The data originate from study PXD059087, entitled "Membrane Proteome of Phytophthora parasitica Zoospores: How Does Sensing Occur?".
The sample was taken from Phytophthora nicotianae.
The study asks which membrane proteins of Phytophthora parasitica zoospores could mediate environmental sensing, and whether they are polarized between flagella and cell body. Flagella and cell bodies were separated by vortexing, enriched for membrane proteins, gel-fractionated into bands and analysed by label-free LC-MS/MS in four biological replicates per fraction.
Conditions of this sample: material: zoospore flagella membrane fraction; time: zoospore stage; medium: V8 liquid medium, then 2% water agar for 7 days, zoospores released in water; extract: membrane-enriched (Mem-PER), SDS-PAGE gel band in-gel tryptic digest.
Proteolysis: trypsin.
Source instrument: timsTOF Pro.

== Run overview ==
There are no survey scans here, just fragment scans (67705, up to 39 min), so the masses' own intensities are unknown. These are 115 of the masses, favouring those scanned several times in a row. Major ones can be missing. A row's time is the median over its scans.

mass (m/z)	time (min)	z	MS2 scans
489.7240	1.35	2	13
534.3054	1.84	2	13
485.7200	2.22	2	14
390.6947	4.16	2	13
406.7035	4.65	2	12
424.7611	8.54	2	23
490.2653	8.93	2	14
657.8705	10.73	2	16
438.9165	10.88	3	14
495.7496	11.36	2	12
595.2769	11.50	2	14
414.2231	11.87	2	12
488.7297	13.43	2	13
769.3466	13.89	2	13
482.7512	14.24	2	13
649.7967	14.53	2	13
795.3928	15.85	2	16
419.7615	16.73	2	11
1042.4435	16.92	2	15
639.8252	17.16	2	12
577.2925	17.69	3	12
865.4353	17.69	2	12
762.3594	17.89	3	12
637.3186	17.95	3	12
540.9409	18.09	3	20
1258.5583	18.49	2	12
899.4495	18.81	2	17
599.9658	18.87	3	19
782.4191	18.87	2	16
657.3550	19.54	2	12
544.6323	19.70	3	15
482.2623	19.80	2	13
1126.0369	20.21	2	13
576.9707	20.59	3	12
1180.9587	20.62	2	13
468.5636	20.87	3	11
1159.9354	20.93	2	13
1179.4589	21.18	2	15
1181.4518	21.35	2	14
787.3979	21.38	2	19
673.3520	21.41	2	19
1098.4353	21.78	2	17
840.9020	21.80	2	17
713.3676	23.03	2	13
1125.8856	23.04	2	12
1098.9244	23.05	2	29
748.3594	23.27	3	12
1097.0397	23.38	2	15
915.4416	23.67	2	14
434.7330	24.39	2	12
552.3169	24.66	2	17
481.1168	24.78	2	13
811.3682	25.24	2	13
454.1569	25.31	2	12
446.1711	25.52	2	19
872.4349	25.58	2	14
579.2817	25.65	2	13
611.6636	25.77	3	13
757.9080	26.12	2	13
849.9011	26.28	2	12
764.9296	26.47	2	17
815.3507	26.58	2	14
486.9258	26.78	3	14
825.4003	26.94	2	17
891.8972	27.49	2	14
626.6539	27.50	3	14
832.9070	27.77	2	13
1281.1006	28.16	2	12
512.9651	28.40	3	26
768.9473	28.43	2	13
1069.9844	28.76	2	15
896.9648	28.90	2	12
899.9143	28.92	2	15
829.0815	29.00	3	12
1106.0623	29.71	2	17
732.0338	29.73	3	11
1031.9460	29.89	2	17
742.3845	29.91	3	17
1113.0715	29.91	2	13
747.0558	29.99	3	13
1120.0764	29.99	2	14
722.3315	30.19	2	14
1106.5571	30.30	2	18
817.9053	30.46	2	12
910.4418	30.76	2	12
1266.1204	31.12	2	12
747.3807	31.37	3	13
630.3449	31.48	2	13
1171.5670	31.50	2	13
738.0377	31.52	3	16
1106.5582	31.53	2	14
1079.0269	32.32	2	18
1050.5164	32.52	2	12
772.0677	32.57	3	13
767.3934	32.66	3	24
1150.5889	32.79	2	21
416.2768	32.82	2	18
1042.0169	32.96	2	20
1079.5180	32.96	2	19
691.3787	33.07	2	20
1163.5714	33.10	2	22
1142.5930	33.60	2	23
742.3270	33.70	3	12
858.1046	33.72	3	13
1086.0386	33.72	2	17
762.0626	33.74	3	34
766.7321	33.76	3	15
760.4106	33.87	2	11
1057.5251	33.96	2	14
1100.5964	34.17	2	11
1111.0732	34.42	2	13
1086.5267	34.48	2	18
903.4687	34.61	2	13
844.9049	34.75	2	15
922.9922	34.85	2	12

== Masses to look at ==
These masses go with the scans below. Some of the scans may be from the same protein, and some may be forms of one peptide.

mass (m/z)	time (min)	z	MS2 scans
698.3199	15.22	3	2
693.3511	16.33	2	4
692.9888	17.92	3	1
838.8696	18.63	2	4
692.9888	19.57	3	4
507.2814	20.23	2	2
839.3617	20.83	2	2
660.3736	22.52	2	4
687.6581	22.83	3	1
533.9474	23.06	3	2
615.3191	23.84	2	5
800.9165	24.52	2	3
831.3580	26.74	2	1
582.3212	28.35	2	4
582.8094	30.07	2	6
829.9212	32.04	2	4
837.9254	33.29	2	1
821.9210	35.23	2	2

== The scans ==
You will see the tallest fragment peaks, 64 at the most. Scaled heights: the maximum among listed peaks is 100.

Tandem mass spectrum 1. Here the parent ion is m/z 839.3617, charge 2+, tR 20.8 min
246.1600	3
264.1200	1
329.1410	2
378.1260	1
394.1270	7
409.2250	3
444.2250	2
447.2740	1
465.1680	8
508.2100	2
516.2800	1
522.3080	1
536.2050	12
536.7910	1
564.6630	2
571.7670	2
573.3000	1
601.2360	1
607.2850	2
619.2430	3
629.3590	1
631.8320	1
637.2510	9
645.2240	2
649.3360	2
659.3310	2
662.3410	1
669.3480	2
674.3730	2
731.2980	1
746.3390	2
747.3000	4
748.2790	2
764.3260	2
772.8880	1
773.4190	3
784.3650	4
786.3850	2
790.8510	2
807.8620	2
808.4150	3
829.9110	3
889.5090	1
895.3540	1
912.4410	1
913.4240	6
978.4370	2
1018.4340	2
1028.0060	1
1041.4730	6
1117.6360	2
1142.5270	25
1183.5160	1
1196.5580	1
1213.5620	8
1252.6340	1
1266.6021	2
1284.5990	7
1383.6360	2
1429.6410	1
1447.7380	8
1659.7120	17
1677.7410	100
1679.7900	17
Shortlist: {"DDYAATQQ(+0.98)DM(+15.99)LYAR": "90%", "DDYAATQ(+0.98)QDM(+15.99)LYAR": "5%"}
The fragments leave the site open.
Labelled peaks for the leading candidate:
246.1600,y2
409.2250,y3
522.3080,y4
669.3480,y5
784.3650,y6
913.4240,y7
1041.4730,y8
1142.5270,y9
571.7670,y9^2
1213.5620,y10
607.2850,y10^2
1284.5990,y11
394.1270,b3
465.1680,b4
536.2050,b5
637.2510,b6
1196.5580,y10-17
1266.6021,y11-18
1429.6410,y12-18
619.2430,b6-18
747.3000,b7-18
748.2790,b7-17
508.2100,a5

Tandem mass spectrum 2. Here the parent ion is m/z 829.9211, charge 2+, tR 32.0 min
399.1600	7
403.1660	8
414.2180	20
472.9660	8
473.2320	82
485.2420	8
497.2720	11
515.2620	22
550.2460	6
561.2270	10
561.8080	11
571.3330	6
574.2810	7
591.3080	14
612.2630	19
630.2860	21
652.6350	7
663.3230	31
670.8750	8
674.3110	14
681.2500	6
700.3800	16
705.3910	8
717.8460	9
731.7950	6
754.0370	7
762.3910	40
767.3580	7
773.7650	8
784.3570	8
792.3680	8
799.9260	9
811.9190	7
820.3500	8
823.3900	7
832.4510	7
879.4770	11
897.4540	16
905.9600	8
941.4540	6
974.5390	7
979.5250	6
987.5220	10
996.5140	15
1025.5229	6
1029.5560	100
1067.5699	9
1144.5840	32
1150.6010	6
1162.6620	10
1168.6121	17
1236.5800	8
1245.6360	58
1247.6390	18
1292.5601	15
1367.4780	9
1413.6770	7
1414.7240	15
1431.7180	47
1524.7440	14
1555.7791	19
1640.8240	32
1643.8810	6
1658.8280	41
Shortlist: {"NLWTDPGIVATW(+15.99)NR": "70%"}
Labelled peaks:
663.3230,y5
762.3910,y6
1029.5560,y9
1144.5840,y10
1245.6360,y11
1431.7180,y12
414.2180,b3
515.2620,b4
630.2860,b5
784.3570,b7
897.4540,b8
996.5140,b9
1067.5699,b10
1168.6121,b11
473.2320,y3-18
574.2810,y4-18
1413.6770,y12-18
1150.6010,b11-18
403.1660,internal WTD

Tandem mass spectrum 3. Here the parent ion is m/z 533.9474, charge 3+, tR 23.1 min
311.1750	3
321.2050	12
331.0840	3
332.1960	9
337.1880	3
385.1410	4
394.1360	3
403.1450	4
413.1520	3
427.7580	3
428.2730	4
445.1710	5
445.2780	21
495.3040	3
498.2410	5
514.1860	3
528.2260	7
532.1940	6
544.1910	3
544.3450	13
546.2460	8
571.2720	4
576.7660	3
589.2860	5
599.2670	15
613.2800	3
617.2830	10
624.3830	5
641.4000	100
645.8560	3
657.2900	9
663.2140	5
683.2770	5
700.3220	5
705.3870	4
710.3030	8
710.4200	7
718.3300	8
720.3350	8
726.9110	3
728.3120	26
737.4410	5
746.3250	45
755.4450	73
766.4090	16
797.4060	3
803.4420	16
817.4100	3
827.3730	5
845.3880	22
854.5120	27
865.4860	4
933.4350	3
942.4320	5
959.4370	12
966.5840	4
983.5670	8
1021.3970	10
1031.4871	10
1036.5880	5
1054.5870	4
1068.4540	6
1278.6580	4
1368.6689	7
Shortlist: {"TLSDEAEVNPVIGQK": "99%"}
Labelled peaks:
332.1960,y3
445.2780,y4
544.3450,y5
641.4000,y6
321.2050,y6^2
755.4450,y7
854.5120,y8
427.7580,y8^2
983.5670,y9
1054.5870,y10
546.2460,b5
617.2830,b6
746.3250,b7
845.3880,b8
959.4370,b9
624.3830,y6-17
1036.5880,y10-18
1368.6689,y13-17
528.2260,b5-18
599.2670,b6-18
728.3120,b7-18
827.3730,b8-18
589.2860,a6
718.3300,a7
311.1750,internal VNP
403.1450,internal SDEA

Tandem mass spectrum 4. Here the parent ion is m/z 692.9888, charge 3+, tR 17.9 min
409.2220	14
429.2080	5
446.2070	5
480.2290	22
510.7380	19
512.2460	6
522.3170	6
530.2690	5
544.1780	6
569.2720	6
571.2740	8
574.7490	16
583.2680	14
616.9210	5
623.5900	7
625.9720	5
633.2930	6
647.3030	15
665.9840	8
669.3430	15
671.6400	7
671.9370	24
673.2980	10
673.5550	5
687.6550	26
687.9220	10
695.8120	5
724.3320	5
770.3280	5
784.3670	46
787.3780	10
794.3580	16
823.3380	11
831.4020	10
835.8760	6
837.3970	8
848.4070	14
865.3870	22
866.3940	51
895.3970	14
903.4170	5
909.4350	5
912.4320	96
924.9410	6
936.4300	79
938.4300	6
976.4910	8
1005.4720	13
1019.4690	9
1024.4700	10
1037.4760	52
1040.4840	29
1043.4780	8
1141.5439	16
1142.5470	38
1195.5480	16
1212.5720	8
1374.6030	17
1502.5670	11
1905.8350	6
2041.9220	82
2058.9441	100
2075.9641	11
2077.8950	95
Against scan 1, the neutral mass is about 399.24 Da heavier. The peaks in common include scan 1's y3, y5 and y6.
Shortlist: {"IMRDDYAATQQDM(+15.99)LYAR": "99%"}
Labelled peaks:
409.2220,y3
669.3430,y5
784.3670,y6
912.4320,y7
1040.4840,y8
1141.5439,y9
571.2740,y9^2
1212.5720,y10
794.3580,b6
865.3870,b7
936.4300,b8
1037.4760,b9
583.2680,b10^2
647.3030,b11^2
895.3970,y7-17
976.4910,y8-64
1195.5480,y10-17
1019.4690,b9-18
510.7380,b9-17^2
574.7490,b10-17^2
695.8120,b12-18^2
837.3970,a7

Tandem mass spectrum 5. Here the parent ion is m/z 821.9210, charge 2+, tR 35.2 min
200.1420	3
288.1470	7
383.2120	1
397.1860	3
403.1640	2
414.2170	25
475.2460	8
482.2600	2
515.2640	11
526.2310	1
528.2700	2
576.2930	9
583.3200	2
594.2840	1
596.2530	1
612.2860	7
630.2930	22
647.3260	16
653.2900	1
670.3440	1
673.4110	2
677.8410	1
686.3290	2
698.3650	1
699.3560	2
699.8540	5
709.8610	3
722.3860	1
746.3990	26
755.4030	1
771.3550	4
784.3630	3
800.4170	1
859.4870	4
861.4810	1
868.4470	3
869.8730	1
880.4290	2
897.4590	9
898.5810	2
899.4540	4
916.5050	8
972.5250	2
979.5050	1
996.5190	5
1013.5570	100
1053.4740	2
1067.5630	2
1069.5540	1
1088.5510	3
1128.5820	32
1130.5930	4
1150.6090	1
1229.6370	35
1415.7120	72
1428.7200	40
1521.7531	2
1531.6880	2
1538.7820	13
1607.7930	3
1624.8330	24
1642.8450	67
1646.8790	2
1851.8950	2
Shortlist: {"NLWTDPGIVATWNR": "99%"}
Labelled peaks:
475.2460,y3
576.2930,y4
647.3260,y5
746.3990,y6
859.4870,y7
916.5050,y8
1013.5570,y9
1128.5820,y10
1229.6370,y11
1415.7120,y12
414.2170,b3
515.2640,b4
630.2930,b5
784.3630,b7
897.4590,b8
996.5190,b9
1067.5630,b10
699.3560,y12-18^2
699.8540,y12-17^2
397.1860,b3-17
612.2860,b5-18
880.4290,b8-17
979.5050,b9-17
1150.6090,b11-18
200.1420,a2
1642.8450,precursor
403.1640,internal WTD

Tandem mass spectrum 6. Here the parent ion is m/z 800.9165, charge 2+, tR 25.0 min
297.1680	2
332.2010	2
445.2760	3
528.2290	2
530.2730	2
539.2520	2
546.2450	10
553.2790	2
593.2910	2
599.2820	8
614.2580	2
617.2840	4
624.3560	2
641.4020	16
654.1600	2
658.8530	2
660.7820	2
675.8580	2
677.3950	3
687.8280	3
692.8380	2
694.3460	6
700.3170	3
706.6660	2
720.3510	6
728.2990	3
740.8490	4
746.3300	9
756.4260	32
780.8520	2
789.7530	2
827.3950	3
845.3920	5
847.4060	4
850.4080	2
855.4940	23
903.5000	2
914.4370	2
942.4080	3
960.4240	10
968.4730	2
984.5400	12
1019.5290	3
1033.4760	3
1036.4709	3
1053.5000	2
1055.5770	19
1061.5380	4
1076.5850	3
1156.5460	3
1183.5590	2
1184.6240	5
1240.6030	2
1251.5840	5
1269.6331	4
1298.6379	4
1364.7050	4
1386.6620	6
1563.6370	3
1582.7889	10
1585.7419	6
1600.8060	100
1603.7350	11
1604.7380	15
Against scan 3, the neutral mass is about 1.00 Da heavier. The peaks in common include that scan's b5, b6, b7, b8, y3, y4 and y6. Shifted by that mass: scan 3's b9 to 960.4240, y7 to 756.4260, y8 to 855.4940, y10 to 1055.5770.
Shortlist: {"TLSDEAEVN(+0.98)PVIGQK": "99%"}
Labelled peaks:
332.2010,y3
445.2760,y4
641.4020,y6
756.4260,y7
855.4940,y8
984.5400,y9
1055.5770,y10
1184.6240,y11
1386.6620,y13
546.2450,b5
617.2840,b6
746.3300,b7
845.3920,b8
960.4240,b9
1156.5460,b11
1269.6331,b12
528.2290,b5-18
827.3950,b8-18
942.4080,b9-18
1600.8060,precursor

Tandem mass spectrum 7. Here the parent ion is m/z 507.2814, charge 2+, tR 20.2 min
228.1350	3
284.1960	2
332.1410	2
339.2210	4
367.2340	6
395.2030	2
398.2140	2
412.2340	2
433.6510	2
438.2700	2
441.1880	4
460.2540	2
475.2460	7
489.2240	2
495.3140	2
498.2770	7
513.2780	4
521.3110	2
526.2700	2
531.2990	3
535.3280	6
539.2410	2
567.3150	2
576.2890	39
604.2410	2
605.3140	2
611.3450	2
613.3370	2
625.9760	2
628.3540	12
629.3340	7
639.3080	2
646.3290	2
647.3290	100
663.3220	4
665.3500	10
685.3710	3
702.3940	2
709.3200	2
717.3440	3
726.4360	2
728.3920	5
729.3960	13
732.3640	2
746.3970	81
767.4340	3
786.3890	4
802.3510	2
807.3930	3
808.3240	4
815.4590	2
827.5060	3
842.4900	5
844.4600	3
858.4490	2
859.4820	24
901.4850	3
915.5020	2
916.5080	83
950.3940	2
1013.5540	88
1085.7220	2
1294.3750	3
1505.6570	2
Relative to scan 5, the neutral mass is about 629.28 Da lighter. Shared peaks include scan 5's y3, y4, y5, y6, y7 and y8. Shifted by that mass: scan 5's b9 to 367.2340 (b4 here).
Shortlist: {"PGIVATWNR": "99%"}
Labelled peaks:
475.2460,y3
576.2890,y4
647.3290,y5
746.3970,y6
859.4820,y7
916.5080,y8
367.2340,b4
438.2700,b5
728.3920,y6-18
521.3110,b6-18
498.2770,precursor-18^2
1013.5540,precursor
284.1960,internal IVA

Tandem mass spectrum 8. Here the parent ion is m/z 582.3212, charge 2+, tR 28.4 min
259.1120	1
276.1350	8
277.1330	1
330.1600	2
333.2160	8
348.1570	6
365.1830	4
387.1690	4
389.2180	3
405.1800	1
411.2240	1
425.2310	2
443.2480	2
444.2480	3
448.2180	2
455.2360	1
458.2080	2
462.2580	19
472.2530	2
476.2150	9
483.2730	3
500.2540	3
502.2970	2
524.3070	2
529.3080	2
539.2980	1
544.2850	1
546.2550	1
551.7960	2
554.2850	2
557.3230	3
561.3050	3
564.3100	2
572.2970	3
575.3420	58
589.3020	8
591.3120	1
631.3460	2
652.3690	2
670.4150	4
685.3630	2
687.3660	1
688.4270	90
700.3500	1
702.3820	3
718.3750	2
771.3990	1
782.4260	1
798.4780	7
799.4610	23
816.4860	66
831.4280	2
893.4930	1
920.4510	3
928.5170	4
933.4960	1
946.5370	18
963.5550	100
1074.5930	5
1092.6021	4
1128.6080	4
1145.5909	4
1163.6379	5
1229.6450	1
Shortlist: {"AEFQIIESVK": "99%"}
Labelled peaks:
333.2160,y3
462.2580,y4
575.3420,y5
688.4270,y6
816.4860,y7
963.5550,y8
1092.6021,y9
348.1570,b3
476.2150,b4
589.3020,b5
702.3820,b6
831.4280,b7
444.2480,y4-18
670.4150,y6-18
798.4780,y7-18
799.4610,y7-17
946.5370,y8-17
1074.5930,y9-18
458.2080,b4-18
685.3630,b6-17
448.2180,a4
561.3050,a5
1163.6379,precursor
276.1350,internal FQ
387.1690,internal EFQ-18
389.2180,internal FQI
405.1800,internal EFQ

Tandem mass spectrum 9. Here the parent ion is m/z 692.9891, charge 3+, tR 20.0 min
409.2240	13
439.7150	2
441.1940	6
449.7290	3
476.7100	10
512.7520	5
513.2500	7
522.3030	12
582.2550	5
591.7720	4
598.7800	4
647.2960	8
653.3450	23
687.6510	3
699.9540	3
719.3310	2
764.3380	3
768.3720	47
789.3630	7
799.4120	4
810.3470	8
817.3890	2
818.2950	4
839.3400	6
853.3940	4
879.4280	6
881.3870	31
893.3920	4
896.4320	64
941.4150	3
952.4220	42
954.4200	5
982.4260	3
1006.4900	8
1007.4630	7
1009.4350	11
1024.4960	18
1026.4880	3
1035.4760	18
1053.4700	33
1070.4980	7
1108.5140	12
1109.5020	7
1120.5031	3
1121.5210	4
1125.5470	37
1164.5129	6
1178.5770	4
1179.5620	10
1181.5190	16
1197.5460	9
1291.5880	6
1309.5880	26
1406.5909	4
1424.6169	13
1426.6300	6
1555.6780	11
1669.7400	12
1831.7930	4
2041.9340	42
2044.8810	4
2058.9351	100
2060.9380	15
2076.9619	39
Shortlist: {"IM(+15.99)RDDYAATQQDMLYAR": "99%"}
Labelled peaks:
409.2240,y3
522.3030,y4
653.3450,y5
768.3720,y6
896.4320,y7
1024.4960,y8
512.7520,y8^2
1125.5470,y9
598.7800,y10^2
982.4260,y16^2
810.3470,b6
881.3870,b7
441.1940,b7^2
952.4220,b8
476.7100,b8^2
1053.4700,b9
1181.5190,b10
1309.5880,b11
1424.6169,b12
1555.6780,b13
1831.7930,b15
439.7150,y7-18^2
1006.4900,y8-18
1007.4630,y8-17
1108.5140,y9-17
1178.5770,y10-18
1179.5620,y10-17
764.3380,y13-18^2
817.3890,b7-64
1035.4760,b9-18
1164.5129,b10-17
582.2550,b10-18^2
1291.5880,b11-18
1406.5909,b12-18
853.3940,a7
2076.9619,precursor

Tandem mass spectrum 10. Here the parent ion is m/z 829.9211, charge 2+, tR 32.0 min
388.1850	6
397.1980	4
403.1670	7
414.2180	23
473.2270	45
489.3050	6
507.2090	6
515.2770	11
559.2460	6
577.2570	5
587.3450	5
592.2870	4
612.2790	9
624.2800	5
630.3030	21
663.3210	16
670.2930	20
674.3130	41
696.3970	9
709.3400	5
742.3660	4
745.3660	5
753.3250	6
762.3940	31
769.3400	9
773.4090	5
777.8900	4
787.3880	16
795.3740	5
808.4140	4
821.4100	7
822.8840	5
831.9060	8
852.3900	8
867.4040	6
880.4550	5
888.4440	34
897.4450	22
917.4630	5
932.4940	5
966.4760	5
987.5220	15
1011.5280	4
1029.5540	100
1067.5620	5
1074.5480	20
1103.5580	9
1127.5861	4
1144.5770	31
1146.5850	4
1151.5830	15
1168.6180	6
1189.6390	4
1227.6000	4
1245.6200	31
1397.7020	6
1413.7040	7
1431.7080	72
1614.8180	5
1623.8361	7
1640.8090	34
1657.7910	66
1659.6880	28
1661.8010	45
Compared with scan 5, the neutral mass is about 16.00 Da heavier. Shared peaks include scan 5's b3, b8 and b10. Shifted by that mass: that scan's y4 to 592.2870, y5 to 663.3210, y6 to 762.3940, y8 to 932.4940, y9 to 1029.5540.
Shortlist: {"NLWTDPGIVATW(+15.99)NR": "70%"}
Labelled peaks:
592.2870,y4
663.3210,y5
762.3940,y6
932.4940,y8
1029.5540,y9
515.2770,y9^2
1144.5770,y10
1245.6200,y11
1431.7080,y12
414.2180,b3
897.4450,b8
1067.5620,b10
1168.6180,b11
473.2270,y3-18
745.3660,y6-17
1011.5280,y9-18
1227.6000,y11-18
1413.7040,y12-18
612.2790,b5-18
709.3400,b6-18
1151.5830,b11-17
821.4100,precursor-17^2

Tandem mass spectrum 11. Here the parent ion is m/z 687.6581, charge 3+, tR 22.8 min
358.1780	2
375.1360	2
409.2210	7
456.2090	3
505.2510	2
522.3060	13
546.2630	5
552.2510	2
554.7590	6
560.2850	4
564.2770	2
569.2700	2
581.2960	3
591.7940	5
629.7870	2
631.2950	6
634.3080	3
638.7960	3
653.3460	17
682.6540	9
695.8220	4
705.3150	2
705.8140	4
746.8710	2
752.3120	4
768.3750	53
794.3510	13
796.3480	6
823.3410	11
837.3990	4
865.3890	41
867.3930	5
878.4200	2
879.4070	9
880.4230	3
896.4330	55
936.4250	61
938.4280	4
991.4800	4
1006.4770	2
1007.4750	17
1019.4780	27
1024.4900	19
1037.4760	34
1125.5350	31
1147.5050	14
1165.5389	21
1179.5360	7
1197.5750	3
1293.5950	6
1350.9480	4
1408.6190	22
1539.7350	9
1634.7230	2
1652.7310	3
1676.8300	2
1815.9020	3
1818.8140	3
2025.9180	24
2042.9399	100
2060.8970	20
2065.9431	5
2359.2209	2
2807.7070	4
Relative to scan 4, this peptide measures about 15.99 Da lighter. The peaks in common include scan 4's b6, b7, b8, b9 and y3. Shifted by that mass: that scan's y5 to 653.3460, y6 to 768.3750, y7 to 896.4330, y8 to 1024.4900, y9 to 1125.5350.
Shortlist: {"IMRDDYAATQQDMLYAR": "99%"}
Labelled peaks:
409.2210,y3
522.3060,y4
653.3460,y5
768.3750,y6
896.4330,y7
1024.4900,y8
1125.5350,y9
634.3080,y11^2
631.2950,b5
794.3510,b6
865.3890,b7
936.4250,b8
1037.4760,b9
1165.5389,b10
1293.5950,b11
1408.6190,b12
1652.7310,b14
878.4200,y7-18
879.4070,y7-17
1006.4770,y8-18
1007.4750,y8-17
554.7590,y9-17^2
1634.7230,b14-18
837.3990,a7
375.1360,internal QDM

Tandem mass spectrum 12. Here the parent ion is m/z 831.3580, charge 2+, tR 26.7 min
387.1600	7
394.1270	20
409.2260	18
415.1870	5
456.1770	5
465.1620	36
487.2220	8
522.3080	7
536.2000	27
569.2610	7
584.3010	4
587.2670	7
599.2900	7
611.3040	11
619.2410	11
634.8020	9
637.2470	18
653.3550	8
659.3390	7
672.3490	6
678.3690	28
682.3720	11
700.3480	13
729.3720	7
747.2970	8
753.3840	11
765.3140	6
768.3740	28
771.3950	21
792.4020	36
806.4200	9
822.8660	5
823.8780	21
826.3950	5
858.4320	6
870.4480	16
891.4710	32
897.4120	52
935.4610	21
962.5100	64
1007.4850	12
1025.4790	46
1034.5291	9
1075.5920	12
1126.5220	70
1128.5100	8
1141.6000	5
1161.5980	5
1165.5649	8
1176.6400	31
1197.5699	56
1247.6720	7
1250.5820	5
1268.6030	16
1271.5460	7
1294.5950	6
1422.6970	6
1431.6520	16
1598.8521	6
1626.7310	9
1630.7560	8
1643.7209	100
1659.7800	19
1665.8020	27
Relative to scan 1, the neutral mass is about 16.01 Da lighter. Recurring here: that scan's b3, b4, b5, b6, y3 and y4. Moved by the same mass: scan 1's y5 to 653.3550, y6 to 768.3740, y7 to 897.4120, y8 to 1025.4790, y9 to 1126.5220.
Shortlist: {"DDYAATQQ(+0.98)DMLYAR": "99%"}
Labelled peaks:
409.2260,y3
522.3080,y4
653.3550,y5
768.3740,y6
897.4120,y7
1025.4790,y8
1126.5220,y9
1197.5699,y10
599.2900,y10^2
1268.6030,y11
634.8020,y11^2
1431.6520,y12
394.1270,b3
465.1620,b4
536.2000,b5
637.2470,b6
765.3140,b7
1007.4850,y8-18
1250.5820,y11-18
619.2410,b6-18
747.2970,b7-18
822.8660,precursor-17^2

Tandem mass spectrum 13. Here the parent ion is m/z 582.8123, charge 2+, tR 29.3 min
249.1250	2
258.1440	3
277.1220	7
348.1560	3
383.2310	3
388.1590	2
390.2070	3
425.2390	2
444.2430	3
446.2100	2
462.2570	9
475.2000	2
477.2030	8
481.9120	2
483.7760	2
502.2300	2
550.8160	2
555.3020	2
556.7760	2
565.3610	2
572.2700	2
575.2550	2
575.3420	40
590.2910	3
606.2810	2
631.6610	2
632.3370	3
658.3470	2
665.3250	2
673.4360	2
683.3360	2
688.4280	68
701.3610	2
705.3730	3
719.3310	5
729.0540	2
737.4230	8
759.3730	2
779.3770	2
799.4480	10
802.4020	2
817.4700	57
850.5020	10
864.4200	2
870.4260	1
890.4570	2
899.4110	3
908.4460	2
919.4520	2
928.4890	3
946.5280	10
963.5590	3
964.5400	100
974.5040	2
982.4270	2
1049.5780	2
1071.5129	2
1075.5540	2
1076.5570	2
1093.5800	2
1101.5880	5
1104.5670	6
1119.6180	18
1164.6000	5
Relative to scan 8, this peptide measures about 0.98 Da heavier. The peaks in common include that scan's b3, y4, y5 and y6. Moved by the same mass: scan 8's b4 to 477.2030, b5 to 590.2910, y7 to 817.4700, y8 to 964.5400, y9 to 1093.5800.
Shortlist: {"AEFQ(+0.98)IIESVK": "99%"}
Labelled peaks:
462.2570,y4
575.3420,y5
688.4280,y6
817.4700,y7
964.5400,y8
1093.5800,y9
348.1560,b3
477.2030,b4
590.2910,b5
919.4520,b8
444.2430,y4-18
799.4480,y7-18
946.5280,y8-18
1076.5570,y9-17
572.2700,b5-18
249.1250,internal EF-28
277.1220,internal EF
390.2070,internal FQ(+0.98)I

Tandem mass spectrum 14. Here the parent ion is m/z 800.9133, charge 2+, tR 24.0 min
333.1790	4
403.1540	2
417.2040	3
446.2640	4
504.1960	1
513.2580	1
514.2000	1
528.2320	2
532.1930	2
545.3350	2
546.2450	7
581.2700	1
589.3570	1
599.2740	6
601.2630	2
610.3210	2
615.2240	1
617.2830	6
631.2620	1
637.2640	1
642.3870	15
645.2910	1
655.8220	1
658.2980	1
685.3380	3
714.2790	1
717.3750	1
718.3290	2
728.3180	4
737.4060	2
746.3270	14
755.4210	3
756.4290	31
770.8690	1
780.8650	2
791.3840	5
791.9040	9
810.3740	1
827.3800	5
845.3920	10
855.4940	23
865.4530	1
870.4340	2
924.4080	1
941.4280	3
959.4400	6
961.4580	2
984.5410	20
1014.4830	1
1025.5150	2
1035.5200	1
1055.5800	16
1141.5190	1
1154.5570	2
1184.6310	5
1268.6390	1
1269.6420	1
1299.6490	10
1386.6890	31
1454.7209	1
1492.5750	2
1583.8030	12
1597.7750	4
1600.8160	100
The same precursor as scan 6. A modification may sit on another residue here, which would move the fragments between the two sites. Shared peaks include that scan's b7, b8, y7, y8, y9, y10, y11 and y13.
Shortlist: {"TLSDEAEVNPVIGQ(+0.98)K": "98%"}
Labelled peaks:
333.1790,y3
446.2640,y4
545.3350,y5
642.3870,y6
756.4290,y7
855.4940,y8
984.5410,y9
1055.5800,y10
1184.6310,y11
1299.6490,y12
1386.6890,y13
417.2040,b4
546.2450,b5
617.2830,b6
746.3270,b7
845.3920,b8
959.4400,b9
1268.6390,b12
1454.7209,b14
685.3380,y13-17^2
528.2320,b5-18
599.2740,b6-18
728.3180,b7-18
827.3800,b8-18
941.4280,b9-18
718.3290,a7
791.9040,precursor-18^2
1600.8160,precursor
1269.6420,b12 13C

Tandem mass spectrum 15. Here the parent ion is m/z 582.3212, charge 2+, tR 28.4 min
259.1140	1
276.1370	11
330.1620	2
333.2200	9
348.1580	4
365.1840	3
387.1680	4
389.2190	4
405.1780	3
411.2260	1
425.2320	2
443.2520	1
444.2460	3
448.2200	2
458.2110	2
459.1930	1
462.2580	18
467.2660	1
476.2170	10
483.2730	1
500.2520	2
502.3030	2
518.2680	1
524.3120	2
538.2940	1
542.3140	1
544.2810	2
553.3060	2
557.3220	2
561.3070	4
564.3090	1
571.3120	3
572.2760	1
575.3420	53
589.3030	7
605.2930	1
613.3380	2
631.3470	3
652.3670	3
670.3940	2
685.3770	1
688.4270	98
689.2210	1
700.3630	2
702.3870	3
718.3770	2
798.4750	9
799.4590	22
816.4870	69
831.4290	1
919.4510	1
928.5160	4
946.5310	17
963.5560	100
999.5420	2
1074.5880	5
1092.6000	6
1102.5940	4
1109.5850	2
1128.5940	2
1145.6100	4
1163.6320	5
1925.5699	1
The same precursor as scan 8 and at about the same time. Shared peaks include scan 8's b6, b7, y4, y5, y6, y7, y8 and y9.
Shortlist: {"AEFQIIESVK": "99%"}
Labelled peaks:
462.2580,y4
575.3420,y5
688.4270,y6
816.4870,y7
963.5560,y8
1092.6000,y9
348.1580,b3
476.2170,b4
589.3030,b5
702.3870,b6
831.4290,b7
444.2460,y4-18
798.4750,y7-18
799.4590,y7-17
946.5310,y8-17
1074.5880,y9-18
538.2940,y9-17^2
458.2110,b4-18
459.1930,b4-17
572.2760,b5-17
448.2200,a4
561.3070,a5
1163.6320,precursor
276.1370,internal FQ
387.1680,internal EFQ-18
389.2190,internal FQI
405.1780,internal EFQ
443.2520,internal IIES
502.3030,internal FQII

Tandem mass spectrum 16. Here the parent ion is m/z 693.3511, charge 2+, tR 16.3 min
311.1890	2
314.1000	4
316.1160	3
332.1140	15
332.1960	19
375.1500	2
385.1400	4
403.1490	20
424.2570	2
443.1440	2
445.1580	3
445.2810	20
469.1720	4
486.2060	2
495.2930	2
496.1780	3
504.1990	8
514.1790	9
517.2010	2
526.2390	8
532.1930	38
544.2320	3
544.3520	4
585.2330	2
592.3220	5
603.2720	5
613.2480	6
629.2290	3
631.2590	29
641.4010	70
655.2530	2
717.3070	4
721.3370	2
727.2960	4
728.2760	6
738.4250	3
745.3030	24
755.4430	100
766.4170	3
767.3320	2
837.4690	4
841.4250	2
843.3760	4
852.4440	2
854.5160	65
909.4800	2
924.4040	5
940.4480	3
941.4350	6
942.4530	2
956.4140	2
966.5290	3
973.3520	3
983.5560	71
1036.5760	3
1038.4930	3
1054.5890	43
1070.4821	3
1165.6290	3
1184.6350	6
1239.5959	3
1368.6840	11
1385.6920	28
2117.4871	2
Against scan 3, this peptide measures about 214.13 Da lighter. Recurring here: scan 3's y3, y4, y5, y6, y7, y8, y9 and y10. Shifted by that mass: that scan's b5 to 332.1140 (b3 here), b6 to 403.1490 (b4 here), b7 to 532.1930 (b5 here), b8 to 631.2590 (b6 here), b9 to 745.3030 (b7 here).
Shortlist: {"SDEAEVNPVIGQK": "99%"}
Labelled peaks:
332.1960,y3
445.2810,y4
544.3520,y5
641.4010,y6
755.4430,y7
854.5160,y8
983.5560,y9
1054.5890,y10
592.3220,y11^2
332.1140,b3
403.1490,b4
532.1930,b5
631.2590,b6
745.3030,b7
941.4350,b9
1239.5959,b12
738.4250,y7-17
966.5290,y9-17
1036.5760,y10-18
1165.6290,y11-18
314.1000,b3-18
385.1400,b4-18
514.1790,b5-18
613.2480,b6-18
727.2960,b7-18
728.2760,b7-17
924.4040,b9-17
504.1990,a5
717.3070,a7
1385.6920,precursor
316.1160,internal DEA
424.2570,internal NPVI
445.1580,internal DEAE
495.2930,internal PVIGQ

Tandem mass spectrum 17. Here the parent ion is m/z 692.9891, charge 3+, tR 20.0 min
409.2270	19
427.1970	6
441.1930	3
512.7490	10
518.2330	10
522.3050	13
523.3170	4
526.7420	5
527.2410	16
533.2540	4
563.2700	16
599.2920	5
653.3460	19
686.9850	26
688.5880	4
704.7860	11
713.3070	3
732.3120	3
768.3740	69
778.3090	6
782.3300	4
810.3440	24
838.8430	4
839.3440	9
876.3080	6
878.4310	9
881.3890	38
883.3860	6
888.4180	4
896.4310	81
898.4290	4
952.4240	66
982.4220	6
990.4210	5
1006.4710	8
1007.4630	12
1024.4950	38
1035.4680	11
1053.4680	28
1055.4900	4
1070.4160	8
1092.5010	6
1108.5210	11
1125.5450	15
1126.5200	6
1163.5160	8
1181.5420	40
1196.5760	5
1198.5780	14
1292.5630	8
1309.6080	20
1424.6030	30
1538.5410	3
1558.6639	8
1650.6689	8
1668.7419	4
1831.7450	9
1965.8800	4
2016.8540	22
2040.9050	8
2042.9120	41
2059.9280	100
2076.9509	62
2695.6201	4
Same precursor as scan 9 and at about the same time. Shared peaks include that scan's y4, y5, y6, y7, y8, y8^2, y9 and y16^2.
Shortlist: {"IM(+15.99)RDDYAATQQDMLYAR": "99%"}
Labelled peaks:
409.2270,y3
522.3050,y4
653.3460,y5
768.3740,y6
896.4310,y7
1024.4950,y8
512.7490,y8^2
1125.5450,y9
563.2700,y9^2
1196.5760,y10
982.4220,y16^2
810.3440,b6
881.3890,b7
441.1930,b7^2
952.4240,b8
1053.4680,b9
527.2410,b9^2
1181.5420,b10
1309.6080,b11
1424.6030,b12
1668.7419,b14
878.4310,y7-18
1006.4710,y8-18
1007.4630,y8-17
1108.5210,y9-17
888.4180,b8-64
1035.4680,b9-18
518.2330,b9-18^2
1163.5160,b10-18
1292.5630,b11-17
686.9850,precursor-18^3
2076.9509,precursor

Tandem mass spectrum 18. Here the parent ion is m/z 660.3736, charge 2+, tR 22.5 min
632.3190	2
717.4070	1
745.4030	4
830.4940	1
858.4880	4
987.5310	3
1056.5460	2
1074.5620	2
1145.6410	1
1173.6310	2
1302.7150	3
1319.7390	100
Against scan 8, the neutral mass is about 156.10 Da heavier. Shifted by that mass: that scan's b4 to 632.3190 (b5 here), b5 to 745.4030 (b6 here), b6 to 858.4880 (b7 here), b7 to 987.5310 (b8 here).
Shortlist: {"RAEFQIIESVK": "99%"}
Labelled peaks:
632.3190,b5
745.4030,b6
858.4880,b7
987.5310,b8
1074.5620,b9
1173.6310,b10
1056.5460,b9-18
717.4070,a6
830.4940,a7
1145.6410,a10
1319.7390,precursor

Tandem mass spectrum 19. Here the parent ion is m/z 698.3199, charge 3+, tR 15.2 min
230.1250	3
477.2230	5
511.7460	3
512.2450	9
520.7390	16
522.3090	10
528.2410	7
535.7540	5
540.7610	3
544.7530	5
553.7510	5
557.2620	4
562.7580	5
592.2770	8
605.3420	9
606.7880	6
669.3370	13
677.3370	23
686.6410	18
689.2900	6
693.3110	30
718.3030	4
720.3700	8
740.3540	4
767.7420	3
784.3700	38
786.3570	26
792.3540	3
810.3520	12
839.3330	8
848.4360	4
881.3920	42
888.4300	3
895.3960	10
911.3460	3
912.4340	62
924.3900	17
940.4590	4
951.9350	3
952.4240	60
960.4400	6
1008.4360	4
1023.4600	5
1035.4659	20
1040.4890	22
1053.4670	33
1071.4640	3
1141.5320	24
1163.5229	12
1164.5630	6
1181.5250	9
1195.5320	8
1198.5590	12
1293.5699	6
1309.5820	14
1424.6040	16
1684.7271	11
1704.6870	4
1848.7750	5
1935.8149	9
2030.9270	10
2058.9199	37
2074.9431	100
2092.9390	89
Relative to scan 9, the neutral mass is about 15.99 Da heavier. Recurring here: that scan's b6, b7, b8, b9, b10, b11, b12 and y4. Shifted by that mass, divided by the ion's charge: that scan's y5 to 669.3370, y6 to 784.3700, y7 to 912.4340, y8 to 1040.4890, y8^2 to 520.7390.
Shortlist: {"IM(+15.99)RDDYAATQQDM(+15.99)LYAR": "99%"}
Labelled peaks:
522.3090,y4
669.3370,y5
784.3700,y6
912.4340,y7
1040.4890,y8
520.7390,y8^2
1141.5320,y9
606.7880,y10^2
810.3520,b6
881.3920,b7
952.4240,b8
1053.4670,b9
1181.5250,b10
1309.5820,b11
1424.6040,b12
1684.7271,b14
924.3900,b15^2
605.3420,y5-64
720.3700,y6-64
895.3960,y7-17
1023.4600,y8-17
511.7460,y8-18^2
562.7580,y9-17^2
1195.5320,y10-17
1035.4659,b9-18
1163.5229,b10-18
2092.9390,precursor

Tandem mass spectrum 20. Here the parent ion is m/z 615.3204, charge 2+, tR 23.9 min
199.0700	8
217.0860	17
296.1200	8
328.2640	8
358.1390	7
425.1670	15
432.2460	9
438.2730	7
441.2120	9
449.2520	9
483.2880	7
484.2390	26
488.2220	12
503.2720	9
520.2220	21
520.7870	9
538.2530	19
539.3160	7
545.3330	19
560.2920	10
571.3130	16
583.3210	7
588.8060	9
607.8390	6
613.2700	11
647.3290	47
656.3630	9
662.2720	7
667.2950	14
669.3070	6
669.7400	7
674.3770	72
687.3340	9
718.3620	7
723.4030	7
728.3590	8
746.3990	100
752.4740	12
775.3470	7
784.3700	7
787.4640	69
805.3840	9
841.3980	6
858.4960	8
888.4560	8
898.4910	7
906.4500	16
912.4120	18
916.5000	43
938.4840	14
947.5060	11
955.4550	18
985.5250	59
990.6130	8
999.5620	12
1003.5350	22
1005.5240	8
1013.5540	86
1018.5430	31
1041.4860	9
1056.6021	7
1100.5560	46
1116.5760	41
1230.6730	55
Compared with scan 7, this peptide measures about 216.08 Da heavier. Recurring here: scan 7's y5, y6 and y8.
Shortlist: {"TDPGIVATWNR": "65%"}
Labelled peaks:
647.3290,y5
746.3990,y6
916.5000,y8
1013.5540,y9
217.0860,b2
484.2390,b5
898.4910,y8-18
199.0700,b2-18
296.1200,b3-18
438.2730,internal PGIVA

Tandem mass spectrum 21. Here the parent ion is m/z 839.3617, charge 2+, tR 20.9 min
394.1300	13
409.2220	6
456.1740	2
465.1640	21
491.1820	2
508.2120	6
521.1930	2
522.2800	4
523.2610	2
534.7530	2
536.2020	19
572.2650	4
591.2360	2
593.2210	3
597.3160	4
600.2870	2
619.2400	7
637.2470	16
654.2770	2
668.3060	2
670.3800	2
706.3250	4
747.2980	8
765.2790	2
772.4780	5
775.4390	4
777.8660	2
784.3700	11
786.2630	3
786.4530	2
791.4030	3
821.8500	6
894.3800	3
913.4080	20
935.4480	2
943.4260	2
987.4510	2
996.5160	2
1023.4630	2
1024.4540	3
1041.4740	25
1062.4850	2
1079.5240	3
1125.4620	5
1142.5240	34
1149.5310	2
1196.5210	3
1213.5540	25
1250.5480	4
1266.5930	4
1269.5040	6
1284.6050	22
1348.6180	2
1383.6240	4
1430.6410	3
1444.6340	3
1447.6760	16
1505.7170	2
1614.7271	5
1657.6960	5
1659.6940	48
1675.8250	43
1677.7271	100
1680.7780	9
The same precursor as scan 1 and at about the same time. The peaks in common include scan 1's b6, y3, y6, y7, y8, y9, y10 and y11.
Shortlist: {"DDYAATQQ(+0.98)DM(+15.99)LYAR": "99%"}
Labelled peaks:
409.2220,y3
784.3700,y6
913.4080,y7
1041.4740,y8
1142.5240,y9
1213.5540,y10
1284.6050,y11
1447.6760,y12
394.1300,b3
465.1640,b4
536.2020,b5
637.2470,b6
1269.5040,b11
1023.4630,y8-18
1024.4540,y8-17
1196.5210,y10-17
1266.5930,y11-18
1430.6410,y12-17
619.2400,b6-18
747.2980,b7-18
1677.7271,precursor

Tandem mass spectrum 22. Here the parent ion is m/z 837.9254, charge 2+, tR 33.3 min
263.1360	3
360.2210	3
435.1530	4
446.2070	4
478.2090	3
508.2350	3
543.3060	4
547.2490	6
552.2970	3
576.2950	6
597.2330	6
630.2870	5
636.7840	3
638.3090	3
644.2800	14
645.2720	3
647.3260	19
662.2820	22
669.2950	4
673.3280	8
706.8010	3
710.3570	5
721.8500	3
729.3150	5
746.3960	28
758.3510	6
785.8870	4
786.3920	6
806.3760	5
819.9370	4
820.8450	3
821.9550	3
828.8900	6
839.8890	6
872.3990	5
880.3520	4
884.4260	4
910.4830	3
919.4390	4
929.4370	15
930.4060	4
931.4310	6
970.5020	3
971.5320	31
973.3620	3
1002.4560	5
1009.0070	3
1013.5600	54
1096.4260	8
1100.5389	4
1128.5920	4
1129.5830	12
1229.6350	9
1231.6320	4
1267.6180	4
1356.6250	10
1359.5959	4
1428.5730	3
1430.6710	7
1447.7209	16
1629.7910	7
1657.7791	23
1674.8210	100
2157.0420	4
Compared with scan 5, the neutral mass is about 32.01 Da heavier. Shared peaks include scan 5's y4, y5, y6, y9, y10 and y11. Moved by the same mass: that scan's y12 to 1447.7209.
Shortlist: {"NLW(+31.99)TDPGIVATWNR": "90%"}
Labelled peaks:
576.2950,y4
647.3260,y5
746.3960,y6
1013.5600,y9
1128.5920,y10
1229.6350,y11
1447.7209,y12
446.2070,b3
547.2490,b4
662.2820,b5
929.4370,b8
630.2870,y5-17
1430.6710,y12-17
644.2800,b5-18
435.1530,internal W(+31.99)TD

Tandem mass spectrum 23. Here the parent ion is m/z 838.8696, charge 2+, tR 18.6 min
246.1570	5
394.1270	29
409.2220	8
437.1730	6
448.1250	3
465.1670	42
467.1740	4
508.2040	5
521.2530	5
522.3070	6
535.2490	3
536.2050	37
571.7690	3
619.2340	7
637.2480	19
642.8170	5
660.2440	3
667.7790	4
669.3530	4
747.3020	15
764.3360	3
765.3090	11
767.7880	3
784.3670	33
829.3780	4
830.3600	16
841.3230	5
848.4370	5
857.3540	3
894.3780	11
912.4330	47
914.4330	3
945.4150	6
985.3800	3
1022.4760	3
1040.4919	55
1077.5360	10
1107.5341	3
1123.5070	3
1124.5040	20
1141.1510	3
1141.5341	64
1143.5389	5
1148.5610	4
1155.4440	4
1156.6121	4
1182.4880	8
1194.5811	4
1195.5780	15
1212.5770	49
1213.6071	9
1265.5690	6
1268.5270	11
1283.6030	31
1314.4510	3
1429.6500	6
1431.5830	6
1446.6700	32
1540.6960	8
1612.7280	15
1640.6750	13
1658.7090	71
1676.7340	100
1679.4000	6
Against scan 1, this peptide measures about 0.98 Da lighter. Shared peaks include scan 1's b4, b5, b6, y2, y3, y4, y5 and y6. Moved by the same mass: that scan's y7 to 912.4330, y8 to 1040.4919, y9 to 1141.5341, y10 to 1212.5770, y11 to 1283.6030.
Shortlist: {"DDYAATQQDM(+15.99)LYAR": "99%"}
Labelled peaks:
246.1570,y2
409.2220,y3
522.3070,y4
669.3530,y5
784.3670,y6
912.4330,y7
1040.4919,y8
1141.5341,y9
1212.5770,y10
1283.6030,y11
1446.6700,y12
394.1270,b3
465.1670,b4
536.2050,b5
637.2480,b6
765.3090,b7
1155.4440,b10
1268.5270,b11
1431.5830,b12
848.4370,y7-64
1022.4760,y8-18
1077.5360,y9-64
1123.5070,y9-18
1124.5040,y9-17
1194.5811,y10-18
1429.6500,y12-17
619.2340,b6-18
747.3020,b7-18
437.1730,a4
508.2040,a5
830.3600,precursor-17^2
1676.7340,precursor

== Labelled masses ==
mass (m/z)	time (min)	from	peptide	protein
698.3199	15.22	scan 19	IM(+15.99)RDDYAATQQDM(+15.99)LYAR	G-protein alpha subunit 1 (A0A0W8AZ82)
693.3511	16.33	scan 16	SDEAEVNPVIGQK	G-protein alpha subunit 1 (A0A0W8AZ82)
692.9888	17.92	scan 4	IMRDDYAATQQDM(+15.99)LYAR	G-protein alpha subunit 1 (A0A0W8AZ82)
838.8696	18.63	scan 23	DDYAATQQDM(+15.99)LYAR	G-protein alpha subunit 1 (A0A0W8AZ82)
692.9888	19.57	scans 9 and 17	IM(+15.99)RDDYAATQQDMLYAR	G-protein alpha subunit 1 (A0A0W8AZ82)
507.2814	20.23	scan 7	PGIVATWNR	G-protein alpha subunit 1 (A0A0W8AZ82)
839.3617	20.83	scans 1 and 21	DDYAATQQ(+0.98)DM(+15.99)LYAR	G-protein alpha subunit 1 (A0A0W8AZ82)
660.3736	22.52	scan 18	RAEFQIIESVK	G-protein alpha subunit 1 (A0A0W8AZ82)
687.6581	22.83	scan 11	IMRDDYAATQQDMLYAR	G-protein alpha subunit 1 (A0A0W8AZ82)
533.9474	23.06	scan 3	TLSDEAEVNPVIGQK	G-protein alpha subunit 1 (A0A0W8AZ82)
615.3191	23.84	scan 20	TDPGIVATWNR (uncertain)	G-protein alpha subunit 1 (A0A0W8AZ82), if the peptide is right
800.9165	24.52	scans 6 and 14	TLSDEAEVN(+0.98)PVIGQK	G-protein alpha subunit 1 (A0A0W8AZ82)
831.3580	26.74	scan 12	DDYAATQQ(+0.98)DMLYAR	G-protein alpha subunit 1 (A0A0W8AZ82)
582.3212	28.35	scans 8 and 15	AEFQIIESVK	G-protein alpha subunit 1 (A0A0W8AZ82)
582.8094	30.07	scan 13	AEFQ(+0.98)IIESVK	G-protein alpha subunit 1 (A0A0W8AZ82)
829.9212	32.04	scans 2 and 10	NLWTDPGIVATW(+15.99)NR (uncertain)	G-protein alpha subunit 1 (A0A0W8AZ82), if the peptide is right
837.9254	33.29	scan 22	NLW(+31.99)TDPGIVATWNR	G-protein alpha subunit 1 (A0A0W8AZ82)
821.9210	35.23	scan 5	NLWTDPGIVATWNR	G-protein alpha subunit 1 (A0A0W8AZ82)

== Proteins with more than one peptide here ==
- Scans 1, 3, 4, 5, 6, 7, 8, 9, 11, 12, 13, 14, 15, 16, 17, 18, 19, 21, 22 and 23: 8 peptides of G-protein alpha subunit 1 (AM587_10017707, A0A0W8AZ82). These scans cover residues 111-125, 128-152 and 161-177 of its 355 residues. Scans 2, 10 and 20 may belong here too.